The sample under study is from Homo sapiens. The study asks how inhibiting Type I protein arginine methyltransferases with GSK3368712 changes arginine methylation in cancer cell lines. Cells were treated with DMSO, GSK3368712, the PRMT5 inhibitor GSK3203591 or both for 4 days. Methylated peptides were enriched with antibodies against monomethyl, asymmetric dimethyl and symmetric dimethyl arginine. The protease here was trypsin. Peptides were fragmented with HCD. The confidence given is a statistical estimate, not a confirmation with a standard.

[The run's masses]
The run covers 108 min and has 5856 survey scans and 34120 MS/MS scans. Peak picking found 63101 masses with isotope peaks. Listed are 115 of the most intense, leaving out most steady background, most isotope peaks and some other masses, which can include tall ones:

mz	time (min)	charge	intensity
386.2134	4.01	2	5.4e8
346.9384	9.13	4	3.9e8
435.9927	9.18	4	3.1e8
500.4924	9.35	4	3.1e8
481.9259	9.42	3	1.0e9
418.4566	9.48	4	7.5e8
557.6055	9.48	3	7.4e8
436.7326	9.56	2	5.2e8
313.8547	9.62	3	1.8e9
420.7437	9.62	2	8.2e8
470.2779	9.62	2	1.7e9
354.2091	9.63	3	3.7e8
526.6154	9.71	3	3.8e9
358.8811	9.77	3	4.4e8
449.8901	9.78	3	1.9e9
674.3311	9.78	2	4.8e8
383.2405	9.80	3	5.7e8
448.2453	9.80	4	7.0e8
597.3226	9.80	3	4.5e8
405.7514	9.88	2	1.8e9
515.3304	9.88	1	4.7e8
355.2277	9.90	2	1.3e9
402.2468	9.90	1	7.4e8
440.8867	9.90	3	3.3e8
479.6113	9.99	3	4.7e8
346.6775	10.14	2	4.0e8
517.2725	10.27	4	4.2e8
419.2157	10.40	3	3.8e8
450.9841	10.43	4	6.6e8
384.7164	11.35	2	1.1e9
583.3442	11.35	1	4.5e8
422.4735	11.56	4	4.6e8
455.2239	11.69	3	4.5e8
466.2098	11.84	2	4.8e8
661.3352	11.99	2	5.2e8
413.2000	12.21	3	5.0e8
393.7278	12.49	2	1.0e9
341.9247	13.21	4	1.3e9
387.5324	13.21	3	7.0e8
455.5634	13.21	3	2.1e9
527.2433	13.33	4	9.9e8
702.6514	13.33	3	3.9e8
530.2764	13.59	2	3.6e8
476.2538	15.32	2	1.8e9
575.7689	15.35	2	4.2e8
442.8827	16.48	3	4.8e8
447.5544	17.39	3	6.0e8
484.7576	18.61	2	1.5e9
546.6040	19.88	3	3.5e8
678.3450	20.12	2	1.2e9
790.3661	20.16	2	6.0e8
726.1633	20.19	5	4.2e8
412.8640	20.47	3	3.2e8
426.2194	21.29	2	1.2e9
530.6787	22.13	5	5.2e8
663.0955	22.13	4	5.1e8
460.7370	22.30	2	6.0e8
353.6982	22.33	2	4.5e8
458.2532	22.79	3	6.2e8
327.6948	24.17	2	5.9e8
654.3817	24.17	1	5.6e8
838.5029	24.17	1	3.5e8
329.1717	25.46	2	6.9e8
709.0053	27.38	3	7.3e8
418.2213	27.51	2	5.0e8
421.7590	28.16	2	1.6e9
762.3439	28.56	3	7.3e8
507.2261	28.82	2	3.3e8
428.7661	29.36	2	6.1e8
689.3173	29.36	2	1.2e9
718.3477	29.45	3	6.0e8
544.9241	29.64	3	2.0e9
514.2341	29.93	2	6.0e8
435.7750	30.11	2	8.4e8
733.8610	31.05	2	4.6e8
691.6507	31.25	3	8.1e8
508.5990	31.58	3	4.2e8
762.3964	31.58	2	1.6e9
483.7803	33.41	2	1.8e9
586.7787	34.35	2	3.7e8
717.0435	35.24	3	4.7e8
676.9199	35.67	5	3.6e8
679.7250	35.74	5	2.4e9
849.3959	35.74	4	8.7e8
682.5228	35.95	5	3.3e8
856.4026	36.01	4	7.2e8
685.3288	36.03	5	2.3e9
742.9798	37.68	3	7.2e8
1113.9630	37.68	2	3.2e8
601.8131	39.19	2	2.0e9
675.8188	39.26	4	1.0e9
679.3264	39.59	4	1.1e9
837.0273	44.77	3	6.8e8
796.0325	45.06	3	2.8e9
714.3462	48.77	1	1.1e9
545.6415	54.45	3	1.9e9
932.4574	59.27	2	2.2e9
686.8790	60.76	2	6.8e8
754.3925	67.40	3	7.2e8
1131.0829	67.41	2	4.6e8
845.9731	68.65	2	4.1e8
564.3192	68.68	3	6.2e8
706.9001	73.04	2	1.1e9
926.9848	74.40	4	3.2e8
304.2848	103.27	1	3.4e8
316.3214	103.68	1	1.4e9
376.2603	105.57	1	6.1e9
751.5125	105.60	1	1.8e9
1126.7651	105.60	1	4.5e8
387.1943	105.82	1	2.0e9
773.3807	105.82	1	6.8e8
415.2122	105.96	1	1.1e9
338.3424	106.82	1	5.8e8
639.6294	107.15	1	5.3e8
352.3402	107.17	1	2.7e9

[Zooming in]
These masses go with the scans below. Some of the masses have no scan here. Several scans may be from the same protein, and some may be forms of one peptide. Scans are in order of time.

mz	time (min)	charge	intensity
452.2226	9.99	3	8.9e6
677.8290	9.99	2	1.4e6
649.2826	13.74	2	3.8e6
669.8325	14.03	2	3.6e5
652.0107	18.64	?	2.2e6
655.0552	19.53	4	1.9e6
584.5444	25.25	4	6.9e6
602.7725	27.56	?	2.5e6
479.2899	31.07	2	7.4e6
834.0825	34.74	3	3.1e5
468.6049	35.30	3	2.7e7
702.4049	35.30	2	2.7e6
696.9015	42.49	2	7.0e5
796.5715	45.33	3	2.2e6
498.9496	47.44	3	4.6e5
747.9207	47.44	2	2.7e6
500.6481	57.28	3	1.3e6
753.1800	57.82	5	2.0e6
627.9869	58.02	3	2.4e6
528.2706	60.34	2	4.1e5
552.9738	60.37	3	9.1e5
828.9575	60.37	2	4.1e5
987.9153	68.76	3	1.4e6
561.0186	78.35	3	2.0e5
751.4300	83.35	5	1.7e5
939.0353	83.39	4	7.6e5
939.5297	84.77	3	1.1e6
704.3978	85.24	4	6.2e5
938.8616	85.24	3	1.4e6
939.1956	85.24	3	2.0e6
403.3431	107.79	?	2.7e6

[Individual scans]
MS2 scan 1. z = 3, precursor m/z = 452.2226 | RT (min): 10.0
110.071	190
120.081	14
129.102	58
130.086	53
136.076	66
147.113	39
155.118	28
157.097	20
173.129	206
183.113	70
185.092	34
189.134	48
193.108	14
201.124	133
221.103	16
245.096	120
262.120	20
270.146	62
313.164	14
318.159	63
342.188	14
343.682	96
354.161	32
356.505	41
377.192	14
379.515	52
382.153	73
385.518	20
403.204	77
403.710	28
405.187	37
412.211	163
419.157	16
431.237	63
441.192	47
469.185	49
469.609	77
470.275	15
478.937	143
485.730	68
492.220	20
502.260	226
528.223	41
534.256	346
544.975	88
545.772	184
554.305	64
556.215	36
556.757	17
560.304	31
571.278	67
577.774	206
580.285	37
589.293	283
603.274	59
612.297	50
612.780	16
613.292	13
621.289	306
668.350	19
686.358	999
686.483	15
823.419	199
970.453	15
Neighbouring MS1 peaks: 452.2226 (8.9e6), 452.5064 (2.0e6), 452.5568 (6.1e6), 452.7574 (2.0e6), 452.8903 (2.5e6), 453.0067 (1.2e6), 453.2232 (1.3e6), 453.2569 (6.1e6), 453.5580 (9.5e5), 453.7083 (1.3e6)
Explained peaks: {"189.134": "y1 +R[Methyl]", "431.237": "y4 +GGQ", "686.358": "y7 +PSA", "343.682": "y7^2", "823.419": "y8 +H", "412.211": "y8^2", "970.453": "y9 +M[Oxidation]", "485.730": "y9^2", "534.256": "y10^2 +P", "356.505": "y10^3", "577.774": "y11^2 +S", "385.518": "y11^3", "621.289": "y12^2 +S", "201.124": "b2 +IS", "668.350": "y7-H2O", "403.204": "y8-H2O^2", "502.260": "y10-CH4SO^2", "545.772": "y11-CH4SO^2", "589.293": "y12-CH4SO^2", "612.780": "y12-NH3^2", "183.113": "b2-H2O", "270.146": "b3-H2O", "173.129": "a2", "157.097": "internal SP-CO", "185.092": "internal SP", "245.096": "internal PM[Oxidation]", "382.153": "internal PM[Oxidation]H", "419.157": "internal SSPM[Oxidation]", "469.185": "internal SPM[Oxidation]H", "110.071": "H immonium"}
ID: ISSPM[Oxidation]HPSAGGQR[Methyl] [confident, 99%]

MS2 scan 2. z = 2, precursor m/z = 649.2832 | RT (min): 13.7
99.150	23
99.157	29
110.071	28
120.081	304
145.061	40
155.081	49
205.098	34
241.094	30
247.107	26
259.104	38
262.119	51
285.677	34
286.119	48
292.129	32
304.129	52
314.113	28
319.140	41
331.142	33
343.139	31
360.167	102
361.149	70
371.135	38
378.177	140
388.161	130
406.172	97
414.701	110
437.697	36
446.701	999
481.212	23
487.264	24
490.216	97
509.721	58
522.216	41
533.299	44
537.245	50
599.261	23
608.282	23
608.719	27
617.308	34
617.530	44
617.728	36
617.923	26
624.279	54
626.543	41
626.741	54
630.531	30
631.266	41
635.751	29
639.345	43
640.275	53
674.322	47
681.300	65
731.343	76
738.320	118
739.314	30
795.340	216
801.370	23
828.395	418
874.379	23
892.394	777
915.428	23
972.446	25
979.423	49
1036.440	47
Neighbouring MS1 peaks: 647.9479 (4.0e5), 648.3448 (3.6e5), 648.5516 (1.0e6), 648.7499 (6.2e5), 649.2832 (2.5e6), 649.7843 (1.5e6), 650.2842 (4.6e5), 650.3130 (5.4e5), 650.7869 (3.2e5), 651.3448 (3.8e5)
Explained peaks: {"537.245": "y5", "624.279": "y6 +S", "681.300": "y7 +G", "738.320": "y8 +G", "795.340": "y9 +G", "892.394": "y10 +P", "446.701": "y10^2", "979.423": "y11 +S", "490.216": "y11^2", "1036.440": "y12 +G", "262.119": "b3 +GGF", "319.140": "b4 +G", "406.172": "b5 +S", "674.322": "y8-CH4SO", "361.149": "y8-NH3^2", "731.343": "y9-CH4SO", "828.395": "y10-CH4SO", "874.379": "y10-H2O", "414.701": "y10-CH4SO^2", "437.697": "y10-H2O^2", "915.428": "y11-CH4SO", "481.212": "y11-H2O^2", "972.446": "y12-CH4SO", "509.721": "y12-H2O^2", "388.161": "b5-H2O", "599.261": "b8-H2O", "378.177": "a5", "640.275": "precursor-H2O^2", "145.061": "internal GS", "155.081": "internal PG", "205.098": "internal GF", "259.104": "internal GGGS", "292.129": "internal FGS", "120.081": "F immonium"}
ID: GGFGSPGGGSGGM[Oxidation]SR[Methyl] [confident, 99%]

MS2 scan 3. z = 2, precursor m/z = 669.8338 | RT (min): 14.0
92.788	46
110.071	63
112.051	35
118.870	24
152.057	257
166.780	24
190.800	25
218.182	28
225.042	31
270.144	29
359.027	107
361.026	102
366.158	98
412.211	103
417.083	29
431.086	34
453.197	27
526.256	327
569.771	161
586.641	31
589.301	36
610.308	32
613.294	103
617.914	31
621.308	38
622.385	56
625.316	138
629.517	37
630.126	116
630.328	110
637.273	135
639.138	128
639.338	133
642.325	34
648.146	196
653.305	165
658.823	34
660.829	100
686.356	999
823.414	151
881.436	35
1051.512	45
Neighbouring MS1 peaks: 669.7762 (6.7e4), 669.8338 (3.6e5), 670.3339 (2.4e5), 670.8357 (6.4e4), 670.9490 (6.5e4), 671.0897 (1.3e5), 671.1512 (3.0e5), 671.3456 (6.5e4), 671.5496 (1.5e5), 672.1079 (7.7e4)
Relative to scan 1, the neutral mass is about 15.99 Da lighter. The peaks in common include scan 1's y7, y8 and y8^2. Shifted by that mass, divided by the ion's charge: that scan's y10^2 to 526.256, y11^2 to 569.771, y12^2 to 613.294.
Explained peaks: {"589.301": "y6", "686.356": "y7 +P", "823.414": "y8 +H", "412.211": "y8^2", "1051.512": "y10 +PM", "526.256": "y10^2", "569.771": "y11^2 +S", "613.294": "y12^2 +S", "653.305": "b6", "270.144": "b3-H2O", "660.829": "precursor-H2O^2", "366.158": "internal PMH", "110.071": "H immonium"}
ID: ISSPMHPSAGGQR[Methyl] [confident, 99%]

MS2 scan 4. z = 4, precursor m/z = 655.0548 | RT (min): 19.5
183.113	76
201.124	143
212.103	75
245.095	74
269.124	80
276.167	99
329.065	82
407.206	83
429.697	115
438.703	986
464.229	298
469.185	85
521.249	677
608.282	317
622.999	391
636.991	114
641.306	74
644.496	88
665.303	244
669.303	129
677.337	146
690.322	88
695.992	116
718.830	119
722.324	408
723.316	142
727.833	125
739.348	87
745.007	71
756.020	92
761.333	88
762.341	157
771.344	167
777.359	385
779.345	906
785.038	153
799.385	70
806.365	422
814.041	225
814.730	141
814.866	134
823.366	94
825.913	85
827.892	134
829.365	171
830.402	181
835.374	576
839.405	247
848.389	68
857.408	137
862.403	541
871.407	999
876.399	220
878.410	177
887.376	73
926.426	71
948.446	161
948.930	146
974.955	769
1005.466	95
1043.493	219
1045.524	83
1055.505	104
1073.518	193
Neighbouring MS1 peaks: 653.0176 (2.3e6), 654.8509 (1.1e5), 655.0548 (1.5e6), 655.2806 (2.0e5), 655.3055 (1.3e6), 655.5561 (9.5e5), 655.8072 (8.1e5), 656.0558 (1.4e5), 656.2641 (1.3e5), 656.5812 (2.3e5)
Relative to scan 1, this peptide measures about 1262.54 Da heavier. Shared peaks include scan 1's b2. Moved by the same mass, divided by the ion's charge: that scan's y7^2 to 974.955 (y22^2 here), y8^2 to 1043.493 (y23^2 here), y10^3 to 777.359 (y25^3 here), y11^3 to 806.365 (y26^3 here).
Explained peaks: {"276.167": "y2 +SR[Methyl]", "407.206": "y3 +M", "464.229": "y4 +G", "521.249": "y5 +G", "608.282": "y6 +S", "665.303": "y7 +G", "722.324": "y8 +G", "779.345": "y9 +G", "876.399": "y10 +P", "438.703": "y10^2", "926.426": "y21^2", "974.955": "y22^2 +P", "1043.493": "y23^2 +H", "695.992": "y23^3", "745.007": "y24^3 +M[Oxidation]", "777.359": "y25^3 +P", "806.365": "y26^3 +S", "835.374": "y27^3 +S", "201.124": "b2 +IS", "669.303": "b6", "799.385": "b16^2", "827.892": "b17^2 +G", "871.407": "b18^2 +S", "948.446": "b20^2 +PG", "1005.466": "b22^2 +GG", "761.333": "y9-H2O", "429.697": "y10-H2O^2", "183.113": "b2-H2O", "862.403": "b18-H2O^2", "641.306": "a6", "212.103": "internal PGG", "245.095": "internal PM[Oxidation]", "269.124": "internal PGGG", "469.185": "internal SPM[Oxidation]H"}
ID: ISSPM[Oxidation]HPSAGGQR[Methyl]GGFGSPGGGSGGMSR[Methyl] [likely, 65%]

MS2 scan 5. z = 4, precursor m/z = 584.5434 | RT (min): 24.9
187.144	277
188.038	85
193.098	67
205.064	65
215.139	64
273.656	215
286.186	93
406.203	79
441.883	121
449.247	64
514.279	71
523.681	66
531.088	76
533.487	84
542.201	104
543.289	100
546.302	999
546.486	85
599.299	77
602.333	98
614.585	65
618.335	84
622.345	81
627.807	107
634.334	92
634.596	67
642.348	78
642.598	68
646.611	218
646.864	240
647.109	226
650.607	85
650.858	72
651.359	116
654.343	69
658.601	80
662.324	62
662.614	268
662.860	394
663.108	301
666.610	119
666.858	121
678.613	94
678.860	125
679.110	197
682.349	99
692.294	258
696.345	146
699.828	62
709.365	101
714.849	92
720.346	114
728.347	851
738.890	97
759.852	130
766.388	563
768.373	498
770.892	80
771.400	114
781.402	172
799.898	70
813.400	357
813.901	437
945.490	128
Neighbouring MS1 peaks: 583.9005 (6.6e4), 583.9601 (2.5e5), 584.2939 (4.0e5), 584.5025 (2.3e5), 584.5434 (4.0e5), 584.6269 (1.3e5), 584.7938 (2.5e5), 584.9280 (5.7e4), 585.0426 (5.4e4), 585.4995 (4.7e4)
Explained peaks: no assignments
ID: no reliable match

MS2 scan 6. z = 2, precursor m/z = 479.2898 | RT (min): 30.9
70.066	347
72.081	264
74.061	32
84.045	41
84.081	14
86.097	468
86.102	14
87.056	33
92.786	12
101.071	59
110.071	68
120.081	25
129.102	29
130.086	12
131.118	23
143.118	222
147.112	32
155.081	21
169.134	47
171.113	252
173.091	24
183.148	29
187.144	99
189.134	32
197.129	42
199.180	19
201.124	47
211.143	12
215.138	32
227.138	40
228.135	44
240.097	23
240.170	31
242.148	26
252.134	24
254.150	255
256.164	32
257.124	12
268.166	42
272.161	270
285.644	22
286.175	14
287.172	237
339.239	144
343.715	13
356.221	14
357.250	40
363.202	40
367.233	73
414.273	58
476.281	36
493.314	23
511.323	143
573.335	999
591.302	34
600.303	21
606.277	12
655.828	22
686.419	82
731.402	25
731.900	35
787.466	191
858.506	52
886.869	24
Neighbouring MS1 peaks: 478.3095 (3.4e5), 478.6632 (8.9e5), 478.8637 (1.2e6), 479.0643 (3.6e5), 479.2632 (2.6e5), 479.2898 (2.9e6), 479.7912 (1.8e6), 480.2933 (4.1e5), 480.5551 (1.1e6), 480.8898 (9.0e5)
Explained peaks: {"189.134": "y1 +R[Methyl]", "363.202": "y3 +SS", "476.281": "y4 +L", "573.335": "y5 +P", "287.172": "y5^2", "686.419": "y6 +L", "343.715": "y6^2", "787.466": "y7 +T", "858.506": "y8 +A", "171.113": "b2 +VA", "272.161": "b3 +T", "254.150": "b3-H2O", "367.233": "b4-H2O", "143.118": "a2", "155.081": "internal AT-H2O", "173.091": "internal AT", "183.148": "internal LP-CO", "187.144": "internal TL-CO", "197.129": "internal TL-H2O", "201.124": "internal LS", "211.143": "internal LP", "215.138": "internal TL", "268.166": "internal ATL-H2O", "286.175": "internal ATL", "70.066": "P immonium", "72.081": "V immonium", "74.061": "T immonium", "86.097": "L/I immonium"}
ID: VATLPLSSR[Methyl] [confident, 99%]

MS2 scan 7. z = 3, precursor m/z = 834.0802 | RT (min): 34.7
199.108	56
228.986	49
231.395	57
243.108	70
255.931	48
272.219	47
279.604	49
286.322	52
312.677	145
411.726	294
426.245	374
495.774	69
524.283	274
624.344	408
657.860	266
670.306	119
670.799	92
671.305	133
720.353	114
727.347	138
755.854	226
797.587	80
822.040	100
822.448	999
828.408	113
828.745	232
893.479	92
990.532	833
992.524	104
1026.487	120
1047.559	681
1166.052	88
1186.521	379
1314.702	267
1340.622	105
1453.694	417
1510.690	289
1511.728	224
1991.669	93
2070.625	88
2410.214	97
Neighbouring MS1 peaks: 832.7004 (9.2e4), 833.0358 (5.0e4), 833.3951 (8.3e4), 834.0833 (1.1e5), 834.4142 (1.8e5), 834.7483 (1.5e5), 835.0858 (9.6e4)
Explained peaks: {"426.245": "y4", "624.344": "y6 +PT", "312.677": "y6^2", "822.448": "y8 +PT", "411.726": "y8^2", "893.479": "y9 +A", "990.532": "y10 +P", "495.774": "y10^2", "1047.559": "y11 +G", "524.283": "y11^2", "1314.702": "y14 +PGL", "657.860": "y14^2", "1026.487": "b11", "1186.521": "b12 +C[Carbamidomethyl]", "1340.622": "b14 +PG", "670.799": "b14^2", "1453.694": "b15 +L", "727.347": "b15^2", "1510.690": "b16 +G", "755.854": "b16^2", "828.408": "precursor-NH3^3", "199.108": "internal PT", "243.108": "internal GGQ", "671.305": "b14^2 13C", "828.745": "precursor-NH3^3 13C"}
ID: GLDDAAAR[Methyl]GGQC[Carbamidomethyl]PGLGPAPTPTPPGR [probable, 90%]

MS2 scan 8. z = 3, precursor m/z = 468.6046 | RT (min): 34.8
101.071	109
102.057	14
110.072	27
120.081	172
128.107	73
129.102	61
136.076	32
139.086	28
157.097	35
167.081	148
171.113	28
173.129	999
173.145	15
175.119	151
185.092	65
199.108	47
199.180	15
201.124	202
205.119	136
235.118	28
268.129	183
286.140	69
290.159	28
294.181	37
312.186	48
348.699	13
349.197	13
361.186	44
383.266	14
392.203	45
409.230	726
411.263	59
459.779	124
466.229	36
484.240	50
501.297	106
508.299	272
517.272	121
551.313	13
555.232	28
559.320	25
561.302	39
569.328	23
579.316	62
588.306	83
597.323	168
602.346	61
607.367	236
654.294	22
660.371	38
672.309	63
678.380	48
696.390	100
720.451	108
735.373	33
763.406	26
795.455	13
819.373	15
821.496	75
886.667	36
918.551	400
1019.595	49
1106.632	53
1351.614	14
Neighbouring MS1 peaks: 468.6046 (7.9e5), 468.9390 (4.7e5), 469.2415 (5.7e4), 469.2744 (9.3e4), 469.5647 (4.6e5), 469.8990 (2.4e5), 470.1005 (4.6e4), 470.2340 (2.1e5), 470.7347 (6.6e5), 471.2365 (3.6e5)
Explained peaks: {"175.119": "y1 +R", "409.230": "y3 +PH", "205.119": "y3^2", "508.299": "y4 +V", "607.367": "y5 +V", "720.451": "y6 +L", "821.496": "y7 +T", "918.551": "y8 +P", "459.779": "y8^2", "1019.595": "y9 +T", "1106.632": "y10 +S", "602.346": "y11^2 +P", "201.124": "b2 +TV", "392.203": "y3-NH3", "501.297": "y9-H2O^2", "173.129": "a2", "157.097": "internal PS-CO", "167.081": "internal PS-H2O", "171.113": "internal TP-CO", "185.092": "internal PS", "199.108": "internal TP", "235.118": "internal PH", "268.129": "internal PST-H2O", "286.140": "internal PST", "411.263": "internal PTLV", "484.240": "internal PSTPT", "597.323": "internal PSTPTL", "110.072": "H immonium"}
ID: TVPSTPTLVVPHR [confident, 99%]

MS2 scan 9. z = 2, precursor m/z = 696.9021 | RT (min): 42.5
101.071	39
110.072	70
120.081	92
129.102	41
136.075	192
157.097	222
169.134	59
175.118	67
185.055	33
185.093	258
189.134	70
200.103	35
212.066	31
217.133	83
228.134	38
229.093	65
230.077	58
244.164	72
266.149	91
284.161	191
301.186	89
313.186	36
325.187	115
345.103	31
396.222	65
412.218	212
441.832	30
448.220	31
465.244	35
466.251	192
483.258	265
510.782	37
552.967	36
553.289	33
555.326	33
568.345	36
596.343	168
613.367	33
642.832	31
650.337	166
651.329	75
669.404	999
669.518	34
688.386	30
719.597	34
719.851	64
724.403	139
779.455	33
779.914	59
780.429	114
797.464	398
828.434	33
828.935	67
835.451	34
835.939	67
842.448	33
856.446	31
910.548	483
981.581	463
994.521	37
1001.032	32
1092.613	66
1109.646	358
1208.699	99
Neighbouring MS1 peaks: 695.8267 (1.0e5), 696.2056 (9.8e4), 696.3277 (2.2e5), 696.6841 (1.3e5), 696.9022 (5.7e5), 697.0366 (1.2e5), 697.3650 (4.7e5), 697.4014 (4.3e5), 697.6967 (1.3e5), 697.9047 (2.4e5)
Explained peaks: {"189.134": "y1 +R[Methyl]", "669.404": "y6", "797.464": "y7 +Q", "910.548": "y8 +L", "981.581": "y9 +A", "1109.646": "y10 +Q", "555.326": "y10^2", "1208.699": "y11 +V", "185.093": "b2 +SP", "284.161": "b3 +V", "412.218": "b4 +Q", "483.258": "b5 +A", "596.343": "b6 +L", "724.403": "b7 +Q", "780.429": "y7-NH3", "1092.613": "y10-NH3", "266.149": "b3-H2O", "465.244": "b5-H2O", "157.097": "a2", "568.345": "a6", "688.386": "precursor-NH3^2", "200.103": "internal QA", "228.134": "internal VQ", "313.186": "internal QAL", "325.187": "internal PVQ", "396.222": "internal PVQA", "101.071": "Q immonium"}
ID: SPVQALQPLQAAR[Methyl] [confident, 99%]

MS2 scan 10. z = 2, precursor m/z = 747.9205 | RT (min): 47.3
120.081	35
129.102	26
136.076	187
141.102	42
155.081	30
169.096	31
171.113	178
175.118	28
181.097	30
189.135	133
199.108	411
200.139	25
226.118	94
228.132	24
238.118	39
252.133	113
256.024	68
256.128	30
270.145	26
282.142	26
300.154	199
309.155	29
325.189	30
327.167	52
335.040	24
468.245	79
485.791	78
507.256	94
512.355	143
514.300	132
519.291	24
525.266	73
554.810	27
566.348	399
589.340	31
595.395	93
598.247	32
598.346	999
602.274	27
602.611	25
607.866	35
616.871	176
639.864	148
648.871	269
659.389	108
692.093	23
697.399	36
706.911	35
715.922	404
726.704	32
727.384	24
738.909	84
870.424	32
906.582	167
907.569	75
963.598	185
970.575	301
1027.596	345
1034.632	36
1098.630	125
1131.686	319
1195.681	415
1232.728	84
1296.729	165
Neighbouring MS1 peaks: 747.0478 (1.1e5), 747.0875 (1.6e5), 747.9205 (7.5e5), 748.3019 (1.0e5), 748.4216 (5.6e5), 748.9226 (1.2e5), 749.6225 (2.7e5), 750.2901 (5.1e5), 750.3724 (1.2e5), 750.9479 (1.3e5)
Explained peaks: {"189.135": "y1 +R[Methyl]", "512.355": "y4 +PLI", "659.389": "y5 +M[Oxidation]", "970.575": "y8 +PTI", "485.791": "y8^2", "1027.596": "y9 +G", "514.300": "y9^2", "1098.630": "y10 +A", "1195.681": "y11 +P", "598.346": "y11^2", "1296.729": "y12 +T", "648.871": "y12^2", "697.399": "y13^2 +P", "199.108": "b2 +TP", "300.154": "b3 +T", "468.245": "b5 +PA", "525.266": "b6 +G", "595.395": "y5-CH4SO", "906.582": "y8-CH4SO", "963.598": "y9-CH4SO", "1034.632": "y10-CH4SO", "1131.686": "y11-CH4SO", "566.348": "y11-CH4SO^2", "589.340": "y11-H2O^2", "1232.728": "y12-CH4SO", "616.871": "y12-CH4SO^2", "639.864": "y12-H2O^2", "181.097": "b2-H2O", "282.142": "b3-H2O", "507.256": "b6-H2O", "171.113": "a2", "715.922": "precursor-CH4SO^2", "738.909": "precursor-H2O^2", "141.102": "internal PA-CO", "155.081": "internal GP", "169.096": "internal PA", "226.118": "internal PAG", "238.118": "internal GPT-H2O", "252.133": "internal TPA-H2O", "256.128": "internal GPT", "270.145": "internal TPA", "327.167": "internal TPAG"}
ID: TPTPAGPTIM[Oxidation]PLIR[Methyl] [confident, 99%]

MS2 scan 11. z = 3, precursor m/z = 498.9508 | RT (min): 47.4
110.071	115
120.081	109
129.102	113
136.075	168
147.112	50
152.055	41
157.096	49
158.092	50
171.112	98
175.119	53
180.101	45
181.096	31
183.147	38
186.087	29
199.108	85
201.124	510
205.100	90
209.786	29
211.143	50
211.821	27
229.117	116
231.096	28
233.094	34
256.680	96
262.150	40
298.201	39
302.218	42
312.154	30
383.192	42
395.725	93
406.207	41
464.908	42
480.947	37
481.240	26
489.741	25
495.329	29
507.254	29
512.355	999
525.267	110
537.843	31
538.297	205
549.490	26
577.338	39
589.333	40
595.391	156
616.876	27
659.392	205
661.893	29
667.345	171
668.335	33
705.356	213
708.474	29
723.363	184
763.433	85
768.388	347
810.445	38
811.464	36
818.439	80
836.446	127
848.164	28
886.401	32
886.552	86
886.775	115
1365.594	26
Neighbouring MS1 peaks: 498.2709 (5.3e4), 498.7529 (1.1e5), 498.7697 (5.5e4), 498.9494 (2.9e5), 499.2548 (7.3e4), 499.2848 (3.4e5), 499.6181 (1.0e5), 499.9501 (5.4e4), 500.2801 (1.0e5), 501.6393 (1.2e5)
Same neutral mass as scan 10, in a different charge state and at about the same time. Shared peaks include that scan's b2, b6, y4 and y5.
Explained peaks: {"302.218": "y2 +IR[Methyl]", "512.355": "y4 +PL", "256.680": "y4^2", "659.392": "y5 +M[Oxidation]", "199.108": "b2 +TP", "525.267": "b6", "723.363": "b8 +PT", "836.446": "b9 +I", "495.329": "y4-NH3", "595.391": "y5-CH4SO", "708.474": "y6-CH4SO", "589.333": "y11-H2O^2", "181.096": "b2-H2O", "507.254": "b6-H2O", "705.356": "b8-H2O", "818.439": "b9-H2O", "171.112": "a2"}
ID: TPTPAGPTIM[Oxidation]PLIR[Methyl] [probable, 90%]

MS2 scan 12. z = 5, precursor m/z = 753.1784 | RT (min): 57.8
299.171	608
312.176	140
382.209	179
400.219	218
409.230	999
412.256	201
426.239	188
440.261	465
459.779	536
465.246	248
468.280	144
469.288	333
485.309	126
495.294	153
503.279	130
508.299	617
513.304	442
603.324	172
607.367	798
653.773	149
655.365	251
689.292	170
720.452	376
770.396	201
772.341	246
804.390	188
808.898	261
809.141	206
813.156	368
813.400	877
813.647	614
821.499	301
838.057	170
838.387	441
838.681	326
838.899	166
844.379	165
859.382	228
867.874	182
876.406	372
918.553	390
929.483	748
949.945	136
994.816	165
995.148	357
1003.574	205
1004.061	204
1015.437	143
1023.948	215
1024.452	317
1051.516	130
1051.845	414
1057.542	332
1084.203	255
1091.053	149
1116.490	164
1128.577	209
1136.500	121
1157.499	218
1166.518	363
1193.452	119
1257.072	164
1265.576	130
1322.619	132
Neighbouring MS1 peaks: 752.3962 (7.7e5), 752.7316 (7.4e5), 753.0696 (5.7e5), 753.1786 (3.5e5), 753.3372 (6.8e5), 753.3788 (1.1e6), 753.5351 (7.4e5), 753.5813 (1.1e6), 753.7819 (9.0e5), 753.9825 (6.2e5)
Compared with scan 8, this peptide measures about 2358.06 Da heavier. Shared peaks include scan 8's y3, y4, y5, y6, y7, y8 and y8^2.
Explained peaks: {"312.176": "y2 +HR", "409.230": "y3 +P", "508.299": "y4 +V", "607.367": "y5 +V", "720.452": "y6 +L", "821.499": "y7 +T", "918.553": "y8 +P", "459.779": "y8^2", "1091.053": "y19^2", "994.816": "y26^3", "1051.516": "y28^3 +GI", "299.171": "b3 +GLQ", "412.256": "b4 +L", "513.304": "b5 +T", "495.294": "b5-H2O", "485.309": "a5", "382.209": "internal PGIGG", "995.148": "y26^3 13C", "1051.845": "y28^3 13C"}
ID: GLQLTPGIGGM[Oxidation]QQHFFDDEDRTVPSTPTLVVPHR [probable, 90%]

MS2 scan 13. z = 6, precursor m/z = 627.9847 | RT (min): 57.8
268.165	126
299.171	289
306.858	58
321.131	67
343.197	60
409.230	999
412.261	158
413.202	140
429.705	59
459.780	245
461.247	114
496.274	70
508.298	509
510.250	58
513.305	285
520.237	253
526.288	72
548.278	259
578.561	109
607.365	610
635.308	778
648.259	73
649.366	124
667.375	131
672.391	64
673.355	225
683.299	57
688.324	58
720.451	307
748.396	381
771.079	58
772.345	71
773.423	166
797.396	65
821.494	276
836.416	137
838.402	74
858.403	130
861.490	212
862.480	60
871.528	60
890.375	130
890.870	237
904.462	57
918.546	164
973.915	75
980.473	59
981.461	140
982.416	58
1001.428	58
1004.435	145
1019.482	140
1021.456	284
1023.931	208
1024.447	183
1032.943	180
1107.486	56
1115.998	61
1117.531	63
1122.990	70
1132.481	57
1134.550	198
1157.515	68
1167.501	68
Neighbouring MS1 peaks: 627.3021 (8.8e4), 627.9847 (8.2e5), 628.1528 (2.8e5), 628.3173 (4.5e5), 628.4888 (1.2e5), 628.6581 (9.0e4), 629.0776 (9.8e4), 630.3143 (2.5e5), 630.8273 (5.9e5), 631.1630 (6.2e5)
Explained peaks: {"409.230": "y3 +PHR", "508.298": "y4 +V", "607.365": "y5 +V", "720.451": "y6 +L", "821.494": "y7 +T", "918.546": "y8 +P", "459.780": "y8^2", "306.858": "y8^3", "1117.531": "y30^3", "299.171": "b3 +GLQ", "412.261": "b4 +L", "513.305": "b5 +T", "667.375": "b7 +PG", "496.274": "b5-NH3", "649.366": "b7-H2O", "268.165": "internal PGI", "343.197": "internal QLT"}
ID: GLQLTPGIGGM[Oxidation]QQHFFDDEDRTVPSTPTLVVPHR with an M+1 precursor [likely, 80%]

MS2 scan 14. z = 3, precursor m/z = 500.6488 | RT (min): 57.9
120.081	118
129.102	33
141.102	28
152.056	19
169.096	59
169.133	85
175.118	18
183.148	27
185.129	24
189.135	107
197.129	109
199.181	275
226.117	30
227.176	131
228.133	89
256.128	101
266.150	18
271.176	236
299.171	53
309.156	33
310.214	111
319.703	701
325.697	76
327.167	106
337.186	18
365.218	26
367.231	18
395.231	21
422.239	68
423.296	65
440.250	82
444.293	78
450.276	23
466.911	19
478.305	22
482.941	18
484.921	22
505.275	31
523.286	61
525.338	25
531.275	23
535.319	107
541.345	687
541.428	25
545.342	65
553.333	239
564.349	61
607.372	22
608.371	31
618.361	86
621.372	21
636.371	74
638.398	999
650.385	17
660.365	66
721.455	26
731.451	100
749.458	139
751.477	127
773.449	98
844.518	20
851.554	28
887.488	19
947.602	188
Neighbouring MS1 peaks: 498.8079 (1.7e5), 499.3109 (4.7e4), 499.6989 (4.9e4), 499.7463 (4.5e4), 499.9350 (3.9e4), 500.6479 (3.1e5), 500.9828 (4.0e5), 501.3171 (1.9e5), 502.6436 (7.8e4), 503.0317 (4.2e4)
Explained peaks: {"189.135": "y1 +R[Methyl]", "444.293": "y4 +AAL", "541.345": "y5 +P", "271.176": "y5^2", "638.398": "y6 +P", "319.703": "y6^2", "751.477": "y7 +L", "947.602": "y9 +PV", "227.176": "b2 +II", "553.333": "b6", "650.385": "b7 +P", "749.458": "b8 +V", "621.372": "y6-NH3", "310.214": "b3-H2O", "367.231": "b4-H2O", "535.319": "b6-H2O", "731.451": "b8-H2O", "199.181": "a2", "525.338": "a6", "721.455": "a8", "141.102": "internal PA-CO", "169.096": "internal PA", "169.133": "internal PV-CO", "185.129": "internal AL", "197.129": "internal PV", "226.117": "internal GPA", "256.128": "internal TGP", "266.150": "internal PAP", "327.167": "internal TGPA", "337.186": "internal PPAA", "365.218": "internal PAPV", "478.305": "internal PAPVL"}
ID: IITGPAPVLPPAALR[Methyl] [confident, 99%]

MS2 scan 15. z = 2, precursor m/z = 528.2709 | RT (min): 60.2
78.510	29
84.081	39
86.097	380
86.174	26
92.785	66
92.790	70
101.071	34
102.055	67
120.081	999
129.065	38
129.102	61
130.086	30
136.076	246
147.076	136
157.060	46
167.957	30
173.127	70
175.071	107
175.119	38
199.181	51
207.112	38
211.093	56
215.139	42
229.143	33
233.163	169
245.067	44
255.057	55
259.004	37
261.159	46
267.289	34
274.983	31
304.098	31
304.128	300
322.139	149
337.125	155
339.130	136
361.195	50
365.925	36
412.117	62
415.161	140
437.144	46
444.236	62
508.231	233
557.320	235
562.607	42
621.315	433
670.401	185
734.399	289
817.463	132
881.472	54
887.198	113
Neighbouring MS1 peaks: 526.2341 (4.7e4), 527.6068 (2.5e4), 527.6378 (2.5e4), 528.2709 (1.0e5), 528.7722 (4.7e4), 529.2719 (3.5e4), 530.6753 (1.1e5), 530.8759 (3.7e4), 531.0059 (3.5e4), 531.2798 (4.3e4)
Explained peaks: {"175.119": "y1 +R", "361.195": "y2 +W", "508.231": "y3 +M[Oxidation]", "621.315": "y4 +I", "734.399": "y5 +L", "881.472": "y6 +F", "175.071": "b2 +SS", "322.139": "b3 +F", "444.236": "y3-CH4SO", "557.320": "y4-CH4SO", "670.401": "y5-CH4SO", "817.463": "y6-CH4SO", "157.060": "b2-H2O", "304.128": "b3-H2O", "147.076": "a2", "233.163": "internal FL-CO", "261.159": "internal FL", "86.097": "L/I immonium", "120.081": "F immonium"}
ID: SSFLIM[Oxidation]WR [confident, 99%]

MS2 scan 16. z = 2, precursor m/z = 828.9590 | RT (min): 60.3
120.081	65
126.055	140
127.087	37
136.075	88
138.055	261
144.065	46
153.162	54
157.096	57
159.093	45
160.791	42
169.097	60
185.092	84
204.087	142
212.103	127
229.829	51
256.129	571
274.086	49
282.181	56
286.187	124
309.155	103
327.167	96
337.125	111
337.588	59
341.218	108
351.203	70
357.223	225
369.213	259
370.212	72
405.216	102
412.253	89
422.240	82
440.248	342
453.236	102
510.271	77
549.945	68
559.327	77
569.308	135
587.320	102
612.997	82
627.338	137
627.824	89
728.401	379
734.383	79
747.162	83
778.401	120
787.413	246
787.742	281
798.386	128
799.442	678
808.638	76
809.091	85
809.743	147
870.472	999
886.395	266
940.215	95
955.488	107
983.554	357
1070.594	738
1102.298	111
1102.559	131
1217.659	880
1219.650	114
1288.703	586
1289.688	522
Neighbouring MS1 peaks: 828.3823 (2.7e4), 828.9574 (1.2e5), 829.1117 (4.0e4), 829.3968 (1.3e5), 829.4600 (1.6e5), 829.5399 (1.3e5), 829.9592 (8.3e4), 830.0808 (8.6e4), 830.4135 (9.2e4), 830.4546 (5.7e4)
Explained peaks: {"286.187": "y2 +PR[Methyl]", "357.223": "y3 +A", "728.401": "y7", "799.442": "y8 +A", "870.472": "y9 +A", "983.554": "y10 +L", "1070.594": "y11 +S", "1217.659": "y12 +F", "1288.703": "y13 +A", "185.092": "b2 +SP", "256.129": "b3 +A", "369.213": "b4 +L", "440.248": "b5 +A", "587.320": "b6 +F", "351.203": "b4-H2O", "422.240": "b5-H2O", "569.308": "b6-H2O", "157.096": "a2", "341.218": "a4", "412.253": "a5", "169.097": "internal PA", "282.181": "internal PAL", "120.081": "F immonium"}
ID: SPALAFSLAATAQAAPR[Methyl] [confident, 99%]

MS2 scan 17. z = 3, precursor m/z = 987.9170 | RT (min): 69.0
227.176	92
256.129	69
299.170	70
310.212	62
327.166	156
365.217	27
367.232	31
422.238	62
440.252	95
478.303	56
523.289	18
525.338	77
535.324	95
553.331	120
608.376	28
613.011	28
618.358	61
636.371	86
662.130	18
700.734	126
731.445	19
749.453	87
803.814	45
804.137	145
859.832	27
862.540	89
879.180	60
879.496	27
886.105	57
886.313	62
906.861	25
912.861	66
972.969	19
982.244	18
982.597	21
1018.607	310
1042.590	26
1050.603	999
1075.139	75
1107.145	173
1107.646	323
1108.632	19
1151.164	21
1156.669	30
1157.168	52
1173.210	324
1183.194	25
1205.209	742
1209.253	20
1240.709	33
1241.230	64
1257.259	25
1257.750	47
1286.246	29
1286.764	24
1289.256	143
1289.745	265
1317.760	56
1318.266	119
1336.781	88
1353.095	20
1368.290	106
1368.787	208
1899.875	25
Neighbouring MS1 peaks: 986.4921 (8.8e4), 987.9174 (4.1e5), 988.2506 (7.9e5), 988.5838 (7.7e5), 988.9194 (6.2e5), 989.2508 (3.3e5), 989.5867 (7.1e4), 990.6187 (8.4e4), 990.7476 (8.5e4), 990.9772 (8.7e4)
Compared with scan 14, this peptide measures about 1461.80 Da heavier. Recurring here: that scan's b2, b6 and b8. Shifted by that mass, divided by the ion's charge: scan 14's y6^2 to 1050.603 (y20^2 here).
Explained peaks: {"1050.603": "y20^2", "1107.145": "y21^2 +L", "1156.669": "y22^2 +V", "1205.209": "y23^2 +P", "1240.709": "y24^2 +A", "1289.256": "y25^2 +P", "1317.760": "y26^2 +G", "1368.290": "y27^2 +T", "227.176": "b2 +II", "553.331": "b6", "749.453": "b8 +PV", "862.540": "b9 +L", "1018.607": "y20-CH4SO^2", "1075.139": "y21-CH4SO^2", "1173.210": "y23-CH4SO^2", "1257.259": "y25-CH4SO^2", "310.212": "b3-H2O", "367.232": "b4-H2O", "535.324": "b6-H2O", "731.445": "b8-H2O", "525.338": "a6", "982.244": "precursor-NH3^3", "256.129": "internal TGP", "327.166": "internal TGPA", "365.217": "internal PAPV", "478.303": "internal PAPVL", "1107.646": "y21^2 13C", "1157.168": "y22^2 13C", "1257.750": "y25-CH4SO^2 13C", "1318.266": "y26^2 13C", "1368.787": "y27^2 13C"}
ID: IITGPAPVLPPAALR[Methyl]TPTPAGPTIM[Oxidation]PLIR [likely, 80%]; else IITGPAPVLPPAALRTPTPAGPTIM[Oxidation]PLIR[Methyl] [unlikely, 10%]
The peaks do not settle the modification site.

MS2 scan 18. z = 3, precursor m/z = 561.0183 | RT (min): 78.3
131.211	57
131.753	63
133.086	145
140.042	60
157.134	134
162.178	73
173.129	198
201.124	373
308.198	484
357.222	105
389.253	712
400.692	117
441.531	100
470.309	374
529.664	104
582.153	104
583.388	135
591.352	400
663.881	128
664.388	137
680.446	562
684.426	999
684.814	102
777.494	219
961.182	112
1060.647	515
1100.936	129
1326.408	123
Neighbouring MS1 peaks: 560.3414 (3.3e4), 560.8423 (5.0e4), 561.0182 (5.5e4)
Explained peaks: {"357.222": "y3 +APR[Methyl]", "470.309": "y4 +L", "583.388": "y5 +I", "680.446": "y6 +P", "777.494": "y7 +P", "389.253": "y7^2", "1060.647": "y10 +PVS", "684.426": "y13^2 +PPI", "201.124": "b2 +SL", "173.129": "a2", "308.198": "internal IPP", "591.352": "internal PPIPVS"}
ID: SLIPPIPVSPPILAPR[Methyl] [confident, 99%]

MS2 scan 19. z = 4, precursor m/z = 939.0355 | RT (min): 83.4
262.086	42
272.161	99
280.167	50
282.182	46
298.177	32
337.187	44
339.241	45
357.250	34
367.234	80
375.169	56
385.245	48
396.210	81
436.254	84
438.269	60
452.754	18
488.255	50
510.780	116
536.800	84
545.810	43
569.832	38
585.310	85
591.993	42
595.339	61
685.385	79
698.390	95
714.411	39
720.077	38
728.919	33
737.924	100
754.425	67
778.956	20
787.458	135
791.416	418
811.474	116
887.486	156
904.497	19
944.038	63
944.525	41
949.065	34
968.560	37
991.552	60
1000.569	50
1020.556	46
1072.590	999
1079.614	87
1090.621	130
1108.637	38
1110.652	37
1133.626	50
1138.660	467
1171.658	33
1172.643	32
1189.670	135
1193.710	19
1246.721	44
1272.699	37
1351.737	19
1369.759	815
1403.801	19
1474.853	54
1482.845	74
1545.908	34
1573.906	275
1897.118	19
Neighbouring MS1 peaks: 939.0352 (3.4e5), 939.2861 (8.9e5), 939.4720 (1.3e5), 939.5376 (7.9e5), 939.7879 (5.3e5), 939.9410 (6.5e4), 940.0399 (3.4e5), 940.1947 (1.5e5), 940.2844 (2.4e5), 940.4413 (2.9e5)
Explained peaks: {"791.416": "y9", "396.210": "y9^2", "904.497": "y10 +L", "452.754": "y10^2", "1072.590": "y12 +PA", "536.800": "y12^2", "1171.658": "y13 +V", "1272.699": "y14 +T", "1369.759": "y15 +P", "685.385": "y15^2", "1482.845": "y16 +L", "1090.621": "y22^2", "272.161": "b3 +VAT", "385.245": "b4 +L", "1138.660": "b12", "569.832": "b12^2", "1403.801": "b15 +PPA", "1474.853": "b16 +A", "737.924": "b16^2", "1573.906": "b17 +V", "787.458": "b17^2", "1897.118": "b20 +PII", "949.065": "b20^2", "1079.614": "b22^2 +NM[Oxidation]", "1351.737": "y15-H2O", "367.234": "b4-H2O", "728.919": "b16-H2O^2", "357.250": "a4", "1545.908": "a17", "262.086": "internal NM[Oxidation]", "280.167": "internal PLS-H2O", "282.182": "internal PAL", "298.177": "internal PLS", "337.187": "internal APPA", "375.169": "internal INM[Oxidation]", "436.254": "internal PPAAV", "438.269": "internal PIIN", "488.255": "internal IINM[Oxidation]", "585.310": "internal PIINM[Oxidation]", "698.390": "internal PIINM[Oxidation]I"}
ID: VATLPLSSR[Methyl]AGAPPAAVPIINM[Oxidation]ILPTVPALPGPGPGPGR [probable, 90%]

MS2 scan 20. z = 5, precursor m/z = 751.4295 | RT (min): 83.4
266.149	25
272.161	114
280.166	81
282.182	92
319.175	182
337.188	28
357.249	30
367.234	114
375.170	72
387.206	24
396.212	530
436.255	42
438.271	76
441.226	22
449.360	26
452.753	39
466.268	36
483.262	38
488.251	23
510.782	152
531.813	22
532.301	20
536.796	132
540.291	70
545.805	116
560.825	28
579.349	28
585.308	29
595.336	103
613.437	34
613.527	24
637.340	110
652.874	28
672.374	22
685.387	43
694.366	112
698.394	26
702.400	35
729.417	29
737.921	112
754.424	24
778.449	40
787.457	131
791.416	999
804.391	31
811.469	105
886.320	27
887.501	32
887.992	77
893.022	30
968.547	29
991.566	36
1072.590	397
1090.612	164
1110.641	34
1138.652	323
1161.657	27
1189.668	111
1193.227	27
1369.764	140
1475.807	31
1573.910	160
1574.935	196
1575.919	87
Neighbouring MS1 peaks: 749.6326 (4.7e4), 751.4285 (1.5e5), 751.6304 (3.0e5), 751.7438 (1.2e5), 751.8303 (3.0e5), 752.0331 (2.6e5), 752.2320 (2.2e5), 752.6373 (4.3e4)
The same neutral mass as scan 19, in a different charge state and at about the same time. The peaks in common include that scan's y9, y9^2, y10^2, y12, y12^2, y15, y15^2 and y22^2.
Explained peaks: {"483.262": "y5", "540.291": "y6 +G", "637.340": "y7 +P", "319.175": "y7^2", "694.366": "y8 +G", "791.416": "y9 +P", "396.212": "y9^2", "452.753": "y10^2 +L", "1072.590": "y12 +PA", "536.796": "y12^2", "1369.764": "y15 +PTV", "685.387": "y15^2", "1090.612": "y22^2", "272.161": "b3 +VAT", "1138.652": "b12", "702.400": "b15^2 +PPA", "737.921": "b16^2 +A", "1573.910": "b17 +V", "787.457": "b17^2", "367.234": "b4-H2O", "560.825": "b12-H2O^2", "729.417": "b16-NH3^2", "778.449": "b17-H2O^2", "266.149": "internal APP", "282.182": "internal PAL", "337.188": "internal APPA", "375.170": "internal INM[Oxidation]", "436.255": "internal PPAAV", "438.271": "internal PIIN", "466.268": "internal PTVPA", "488.251": "internal IINM[Oxidation]", "579.349": "internal PTVPAL", "585.308": "internal PIINM[Oxidation]", "698.394": "internal PIINM[Oxidation]I"}
ID: VATLPLSSR[Methyl]AGAPPAAVPIINM[Oxidation]ILPTVPALPGPGPGPGR [probable, 90%]

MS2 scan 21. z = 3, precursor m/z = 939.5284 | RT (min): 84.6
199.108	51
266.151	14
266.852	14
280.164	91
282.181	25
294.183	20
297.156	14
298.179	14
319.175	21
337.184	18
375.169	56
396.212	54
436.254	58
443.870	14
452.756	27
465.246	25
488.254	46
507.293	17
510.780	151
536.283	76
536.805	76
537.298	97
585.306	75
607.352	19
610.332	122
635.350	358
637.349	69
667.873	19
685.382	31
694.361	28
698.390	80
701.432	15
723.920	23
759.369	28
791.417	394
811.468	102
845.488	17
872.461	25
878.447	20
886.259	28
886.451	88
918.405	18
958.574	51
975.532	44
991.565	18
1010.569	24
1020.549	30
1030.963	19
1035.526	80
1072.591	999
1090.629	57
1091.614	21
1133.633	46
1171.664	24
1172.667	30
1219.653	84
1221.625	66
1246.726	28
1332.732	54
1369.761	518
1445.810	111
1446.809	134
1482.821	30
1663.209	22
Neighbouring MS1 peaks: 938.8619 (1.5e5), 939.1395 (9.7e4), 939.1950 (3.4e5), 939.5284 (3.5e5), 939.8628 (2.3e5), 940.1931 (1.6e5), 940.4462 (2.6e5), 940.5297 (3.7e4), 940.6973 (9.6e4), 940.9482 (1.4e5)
Explained peaks: {"637.349": "y7", "319.175": "y7^2", "694.361": "y8 +G", "791.417": "y9 +P", "396.212": "y9^2", "452.756": "y10^2 +L", "975.532": "y11 +A", "1072.591": "y12 +P", "536.805": "y12^2", "1171.664": "y13 +V", "1369.761": "y15 +PT", "685.382": "y15^2", "1090.629": "y22^2", "297.156": "b4", "465.246": "b6 +PA", "536.283": "b7 +A", "635.350": "b8 +V", "845.488": "b10 +PI", "958.574": "b11 +I", "1219.653": "b13 +NM[Oxidation]", "1332.732": "b14 +I", "1445.810": "b15 +L", "199.108": "internal PT", "266.151": "internal APP", "280.164": "internal PTV-H2O", "282.181": "internal PAL", "298.179": "internal PTV", "337.184": "internal APPA", "375.169": "internal INM[Oxidation]", "436.254": "internal PPAAV", "488.254": "internal IINM[Oxidation]", "585.306": "internal PIINM[Oxidation]", "698.390": "internal PIINM[Oxidation]I", "1172.667": "y13 13C", "1446.809": "b15 13C"}
ID: AGAPPAAVPIINM[Oxidation]ILPTVPALPGPGPGPGR with an M+2 precursor [confident, 99%]

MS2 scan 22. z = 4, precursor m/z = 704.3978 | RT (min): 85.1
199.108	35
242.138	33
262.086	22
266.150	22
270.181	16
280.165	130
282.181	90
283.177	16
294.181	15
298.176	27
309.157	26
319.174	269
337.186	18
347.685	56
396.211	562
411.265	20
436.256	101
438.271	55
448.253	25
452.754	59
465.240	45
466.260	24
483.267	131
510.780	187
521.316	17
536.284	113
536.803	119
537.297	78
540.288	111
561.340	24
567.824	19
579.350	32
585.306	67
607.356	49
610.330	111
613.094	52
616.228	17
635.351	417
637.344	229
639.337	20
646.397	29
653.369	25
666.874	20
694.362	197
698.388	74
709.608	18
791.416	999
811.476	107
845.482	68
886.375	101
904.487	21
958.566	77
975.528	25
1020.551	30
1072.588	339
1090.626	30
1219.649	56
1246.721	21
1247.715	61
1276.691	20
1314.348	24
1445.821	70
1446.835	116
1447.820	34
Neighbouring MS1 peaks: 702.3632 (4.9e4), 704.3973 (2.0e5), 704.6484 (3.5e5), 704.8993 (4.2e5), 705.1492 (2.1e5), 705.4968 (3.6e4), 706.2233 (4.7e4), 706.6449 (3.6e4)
Relative to scan 20, this peptide measures about 938.55 Da lighter. Shared peaks include that scan's y7^2, y8, y9, y9^2, y10^2, y12, y12^2 and y22^2. Shifted by that mass: that scan's b17 to 635.351 (b8 here).
Explained peaks: {"483.267": "y5", "242.138": "y5^2", "540.288": "y6 +G", "637.344": "y7 +P", "319.174": "y7^2", "694.362": "y8 +G", "347.685": "y8^2", "791.416": "y9 +P", "396.211": "y9^2", "452.754": "y10^2 +L", "975.528": "y11 +A", "1072.588": "y12 +P", "536.803": "y12^2", "1090.626": "y22^2", "465.240": "b6", "536.284": "b7 +A", "635.351": "b8 +V", "845.482": "b10 +PI", "958.566": "b11 +I", "1219.649": "b13 +NM[Oxidation]", "1445.821": "b15 +IL", "607.356": "a8", "199.108": "internal PT", "262.086": "internal NM[Oxidation]", "266.150": "internal APP", "280.165": "internal PTV-H2O", "282.181": "internal PAL", "298.176": "internal PTV", "309.157": "internal PGPG", "337.186": "internal APPA", "436.256": "internal PPAAV", "438.271": "internal PIIN", "579.350": "internal PTVPAL", "585.306": "internal PIINM[Oxidation]", "698.388": "internal PIINM[Oxidation]I", "1446.835": "b15 13C"}
ID: AGAPPAAVPIINM[Oxidation]ILPTVPALPGPGPGPGR [confident, 99%]

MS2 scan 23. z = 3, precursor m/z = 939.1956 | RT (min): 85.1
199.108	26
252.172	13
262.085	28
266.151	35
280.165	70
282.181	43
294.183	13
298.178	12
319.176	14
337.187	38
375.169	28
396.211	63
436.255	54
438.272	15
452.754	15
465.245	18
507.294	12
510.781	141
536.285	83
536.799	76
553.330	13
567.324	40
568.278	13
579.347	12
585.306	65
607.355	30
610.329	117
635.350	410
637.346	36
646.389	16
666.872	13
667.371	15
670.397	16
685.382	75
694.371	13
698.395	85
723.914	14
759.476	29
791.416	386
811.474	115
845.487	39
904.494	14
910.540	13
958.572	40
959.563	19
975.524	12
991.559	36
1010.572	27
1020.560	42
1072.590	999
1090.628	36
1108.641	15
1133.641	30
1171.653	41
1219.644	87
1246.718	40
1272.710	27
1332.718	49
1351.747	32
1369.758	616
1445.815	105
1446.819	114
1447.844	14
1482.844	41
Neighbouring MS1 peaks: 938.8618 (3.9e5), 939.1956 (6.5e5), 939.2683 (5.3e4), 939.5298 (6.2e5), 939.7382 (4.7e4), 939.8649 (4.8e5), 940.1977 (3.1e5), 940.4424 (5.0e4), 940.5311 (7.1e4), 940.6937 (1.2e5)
Explained peaks: {"637.346": "y7", "319.176": "y7^2", "694.371": "y8 +G", "791.416": "y9 +P", "396.211": "y9^2", "904.494": "y10 +L", "452.754": "y10^2", "975.524": "y11 +A", "1072.590": "y12 +P", "536.799": "y12^2", "1171.653": "y13 +V", "1272.710": "y14 +T", "1369.758": "y15 +P", "685.382": "y15^2", "1482.844": "y16 +L", "1090.628": "y22^2", "465.245": "b6", "536.285": "b7 +A", "635.350": "b8 +V", "845.487": "b10 +PI", "958.572": "b11 +I", "1219.644": "b13 +NM[Oxidation]", "1332.718": "b14 +I", "1445.815": "b15 +L", "1351.747": "y15-H2O", "607.355": "a8", "199.108": "internal PT", "262.085": "internal NM[Oxidation]", "266.151": "internal APP", "280.165": "internal PTV-H2O", "282.181": "internal PAL", "298.178": "internal PTV", "337.187": "internal APPA", "375.169": "internal INM[Oxidation]", "436.255": "internal PPAAV", "438.272": "internal PIIN", "579.347": "internal PTVPAL", "585.306": "internal PIINM[Oxidation]", "698.395": "internal PIINM[Oxidation]I", "1446.819": "b15 13C"}
ID: AGAPPAAVPIINM[Oxidation]ILPTVPALPGPGPGPGR with an M+1 precursor [confident, 99%]

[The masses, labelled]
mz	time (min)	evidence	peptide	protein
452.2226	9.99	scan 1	ISSPM[Oxidation]HPSAGGQR[Methyl]	SUPT5H
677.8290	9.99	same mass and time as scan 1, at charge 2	ISSPM[Oxidation]HPSAGGQR[Methyl]	SUPT5H
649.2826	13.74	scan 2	GGFGSPGGGSGGM[Oxidation]SR[Methyl]	SUPT5H
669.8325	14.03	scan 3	ISSPMHPSAGGQR[Methyl]	SUPT5H
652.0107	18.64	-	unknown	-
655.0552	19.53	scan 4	ISSPM[Oxidation]HPSAGGQR[Methyl]GGFGSPGGGSGGMSR[Methyl] (uncertain)	SUPT5H, if the peptide is right
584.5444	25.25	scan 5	unknown	-
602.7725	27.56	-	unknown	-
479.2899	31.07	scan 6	VATLPLSSR[Methyl]	RFX5
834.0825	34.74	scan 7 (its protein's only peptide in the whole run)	GLDDAAAR[Methyl]GGQC[Carbamidomethyl]PGLGPAPTPTPPGR	ZBED3 (rests on one peptide)
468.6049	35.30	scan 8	TVPSTPTLVVPHR	TPR
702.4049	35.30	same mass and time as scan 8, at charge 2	TVPSTPTLVVPHR	TPR
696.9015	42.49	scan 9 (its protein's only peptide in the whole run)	SPVQALQPLQAAR[Methyl]	HROB (rests on one peptide)
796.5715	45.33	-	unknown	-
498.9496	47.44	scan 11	TPTPAGPTIM[Oxidation]PLIR[Methyl]	QKI
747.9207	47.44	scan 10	TPTPAGPTIM[Oxidation]PLIR[Methyl]	QKI
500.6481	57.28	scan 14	IITGPAPVLPPAALR[Methyl]	QKI
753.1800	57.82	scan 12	GLQLTPGIGGM[Oxidation]QQHFFDDEDRTVPSTPTLVVPHR	TPR
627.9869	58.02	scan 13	GLQLTPGIGGM[Oxidation]QQHFFDDEDRTVPSTPTLVVPHR with an M+1 precursor (uncertain)	TPR, if the peptide is right
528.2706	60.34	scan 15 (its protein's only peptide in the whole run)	SSFLIM[Oxidation]WR	VPS25 (rests on one peptide)
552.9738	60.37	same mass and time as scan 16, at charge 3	SPALAFSLAATAQAAPR[Methyl]	QKI
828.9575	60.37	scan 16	SPALAFSLAATAQAAPR[Methyl]	QKI
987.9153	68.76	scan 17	IITGPAPVLPPAALR[Methyl]TPTPAGPTIM[Oxidation]PLIR (site uncertain)	QKI
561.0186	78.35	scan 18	SLIPPIPVSPPILAPR[Methyl]	RFX5
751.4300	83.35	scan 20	VATLPLSSR[Methyl]AGAPPAAVPIINM[Oxidation]ILPTVPALPGPGPGPGR	RFX5
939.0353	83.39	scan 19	VATLPLSSR[Methyl]AGAPPAAVPIINM[Oxidation]ILPTVPALPGPGPGPGR	RFX5
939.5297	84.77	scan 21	AGAPPAAVPIINM[Oxidation]ILPTVPALPGPGPGPGR with an M+2 precursor	RFX5
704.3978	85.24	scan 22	AGAPPAAVPIINM[Oxidation]ILPTVPALPGPGPGPGR	RFX5
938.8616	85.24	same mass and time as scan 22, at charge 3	AGAPPAAVPIINM[Oxidation]ILPTVPALPGPGPGPGR	RFX5
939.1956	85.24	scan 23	AGAPPAAVPIINM[Oxidation]ILPTVPALPGPGPGPGR with an M+1 precursor	RFX5
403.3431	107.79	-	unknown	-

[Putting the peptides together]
- Scans 1, 2 and 3: 2 peptides of Transcription elongation factor SPT5 (SUPT5H, O00267). These scans cover residues 669-696 of its 1087 residues. Scan 4 may belong here too.
- Scans 6, 18, 19, 20, 21, 22 and 23: 4 peptides of DNA-binding protein RFX5 (RFX5, P48382). These scans cover residues 339-354 and 362-400 of its 616 residues.
- Scans 8 and 12: 2 peptides of Nucleoprotein TPR (TPR, P12270). These scans cover residues 2112-2145 of its 2363 residues. Scan 13 may belong here too.
- Scans 10, 11, 14, 16 and 17: 4 peptides of KH domain-containing RNA-binding protein QKI (QKI, Q96PU8). These scans cover residues 211-256 of its 341 residues.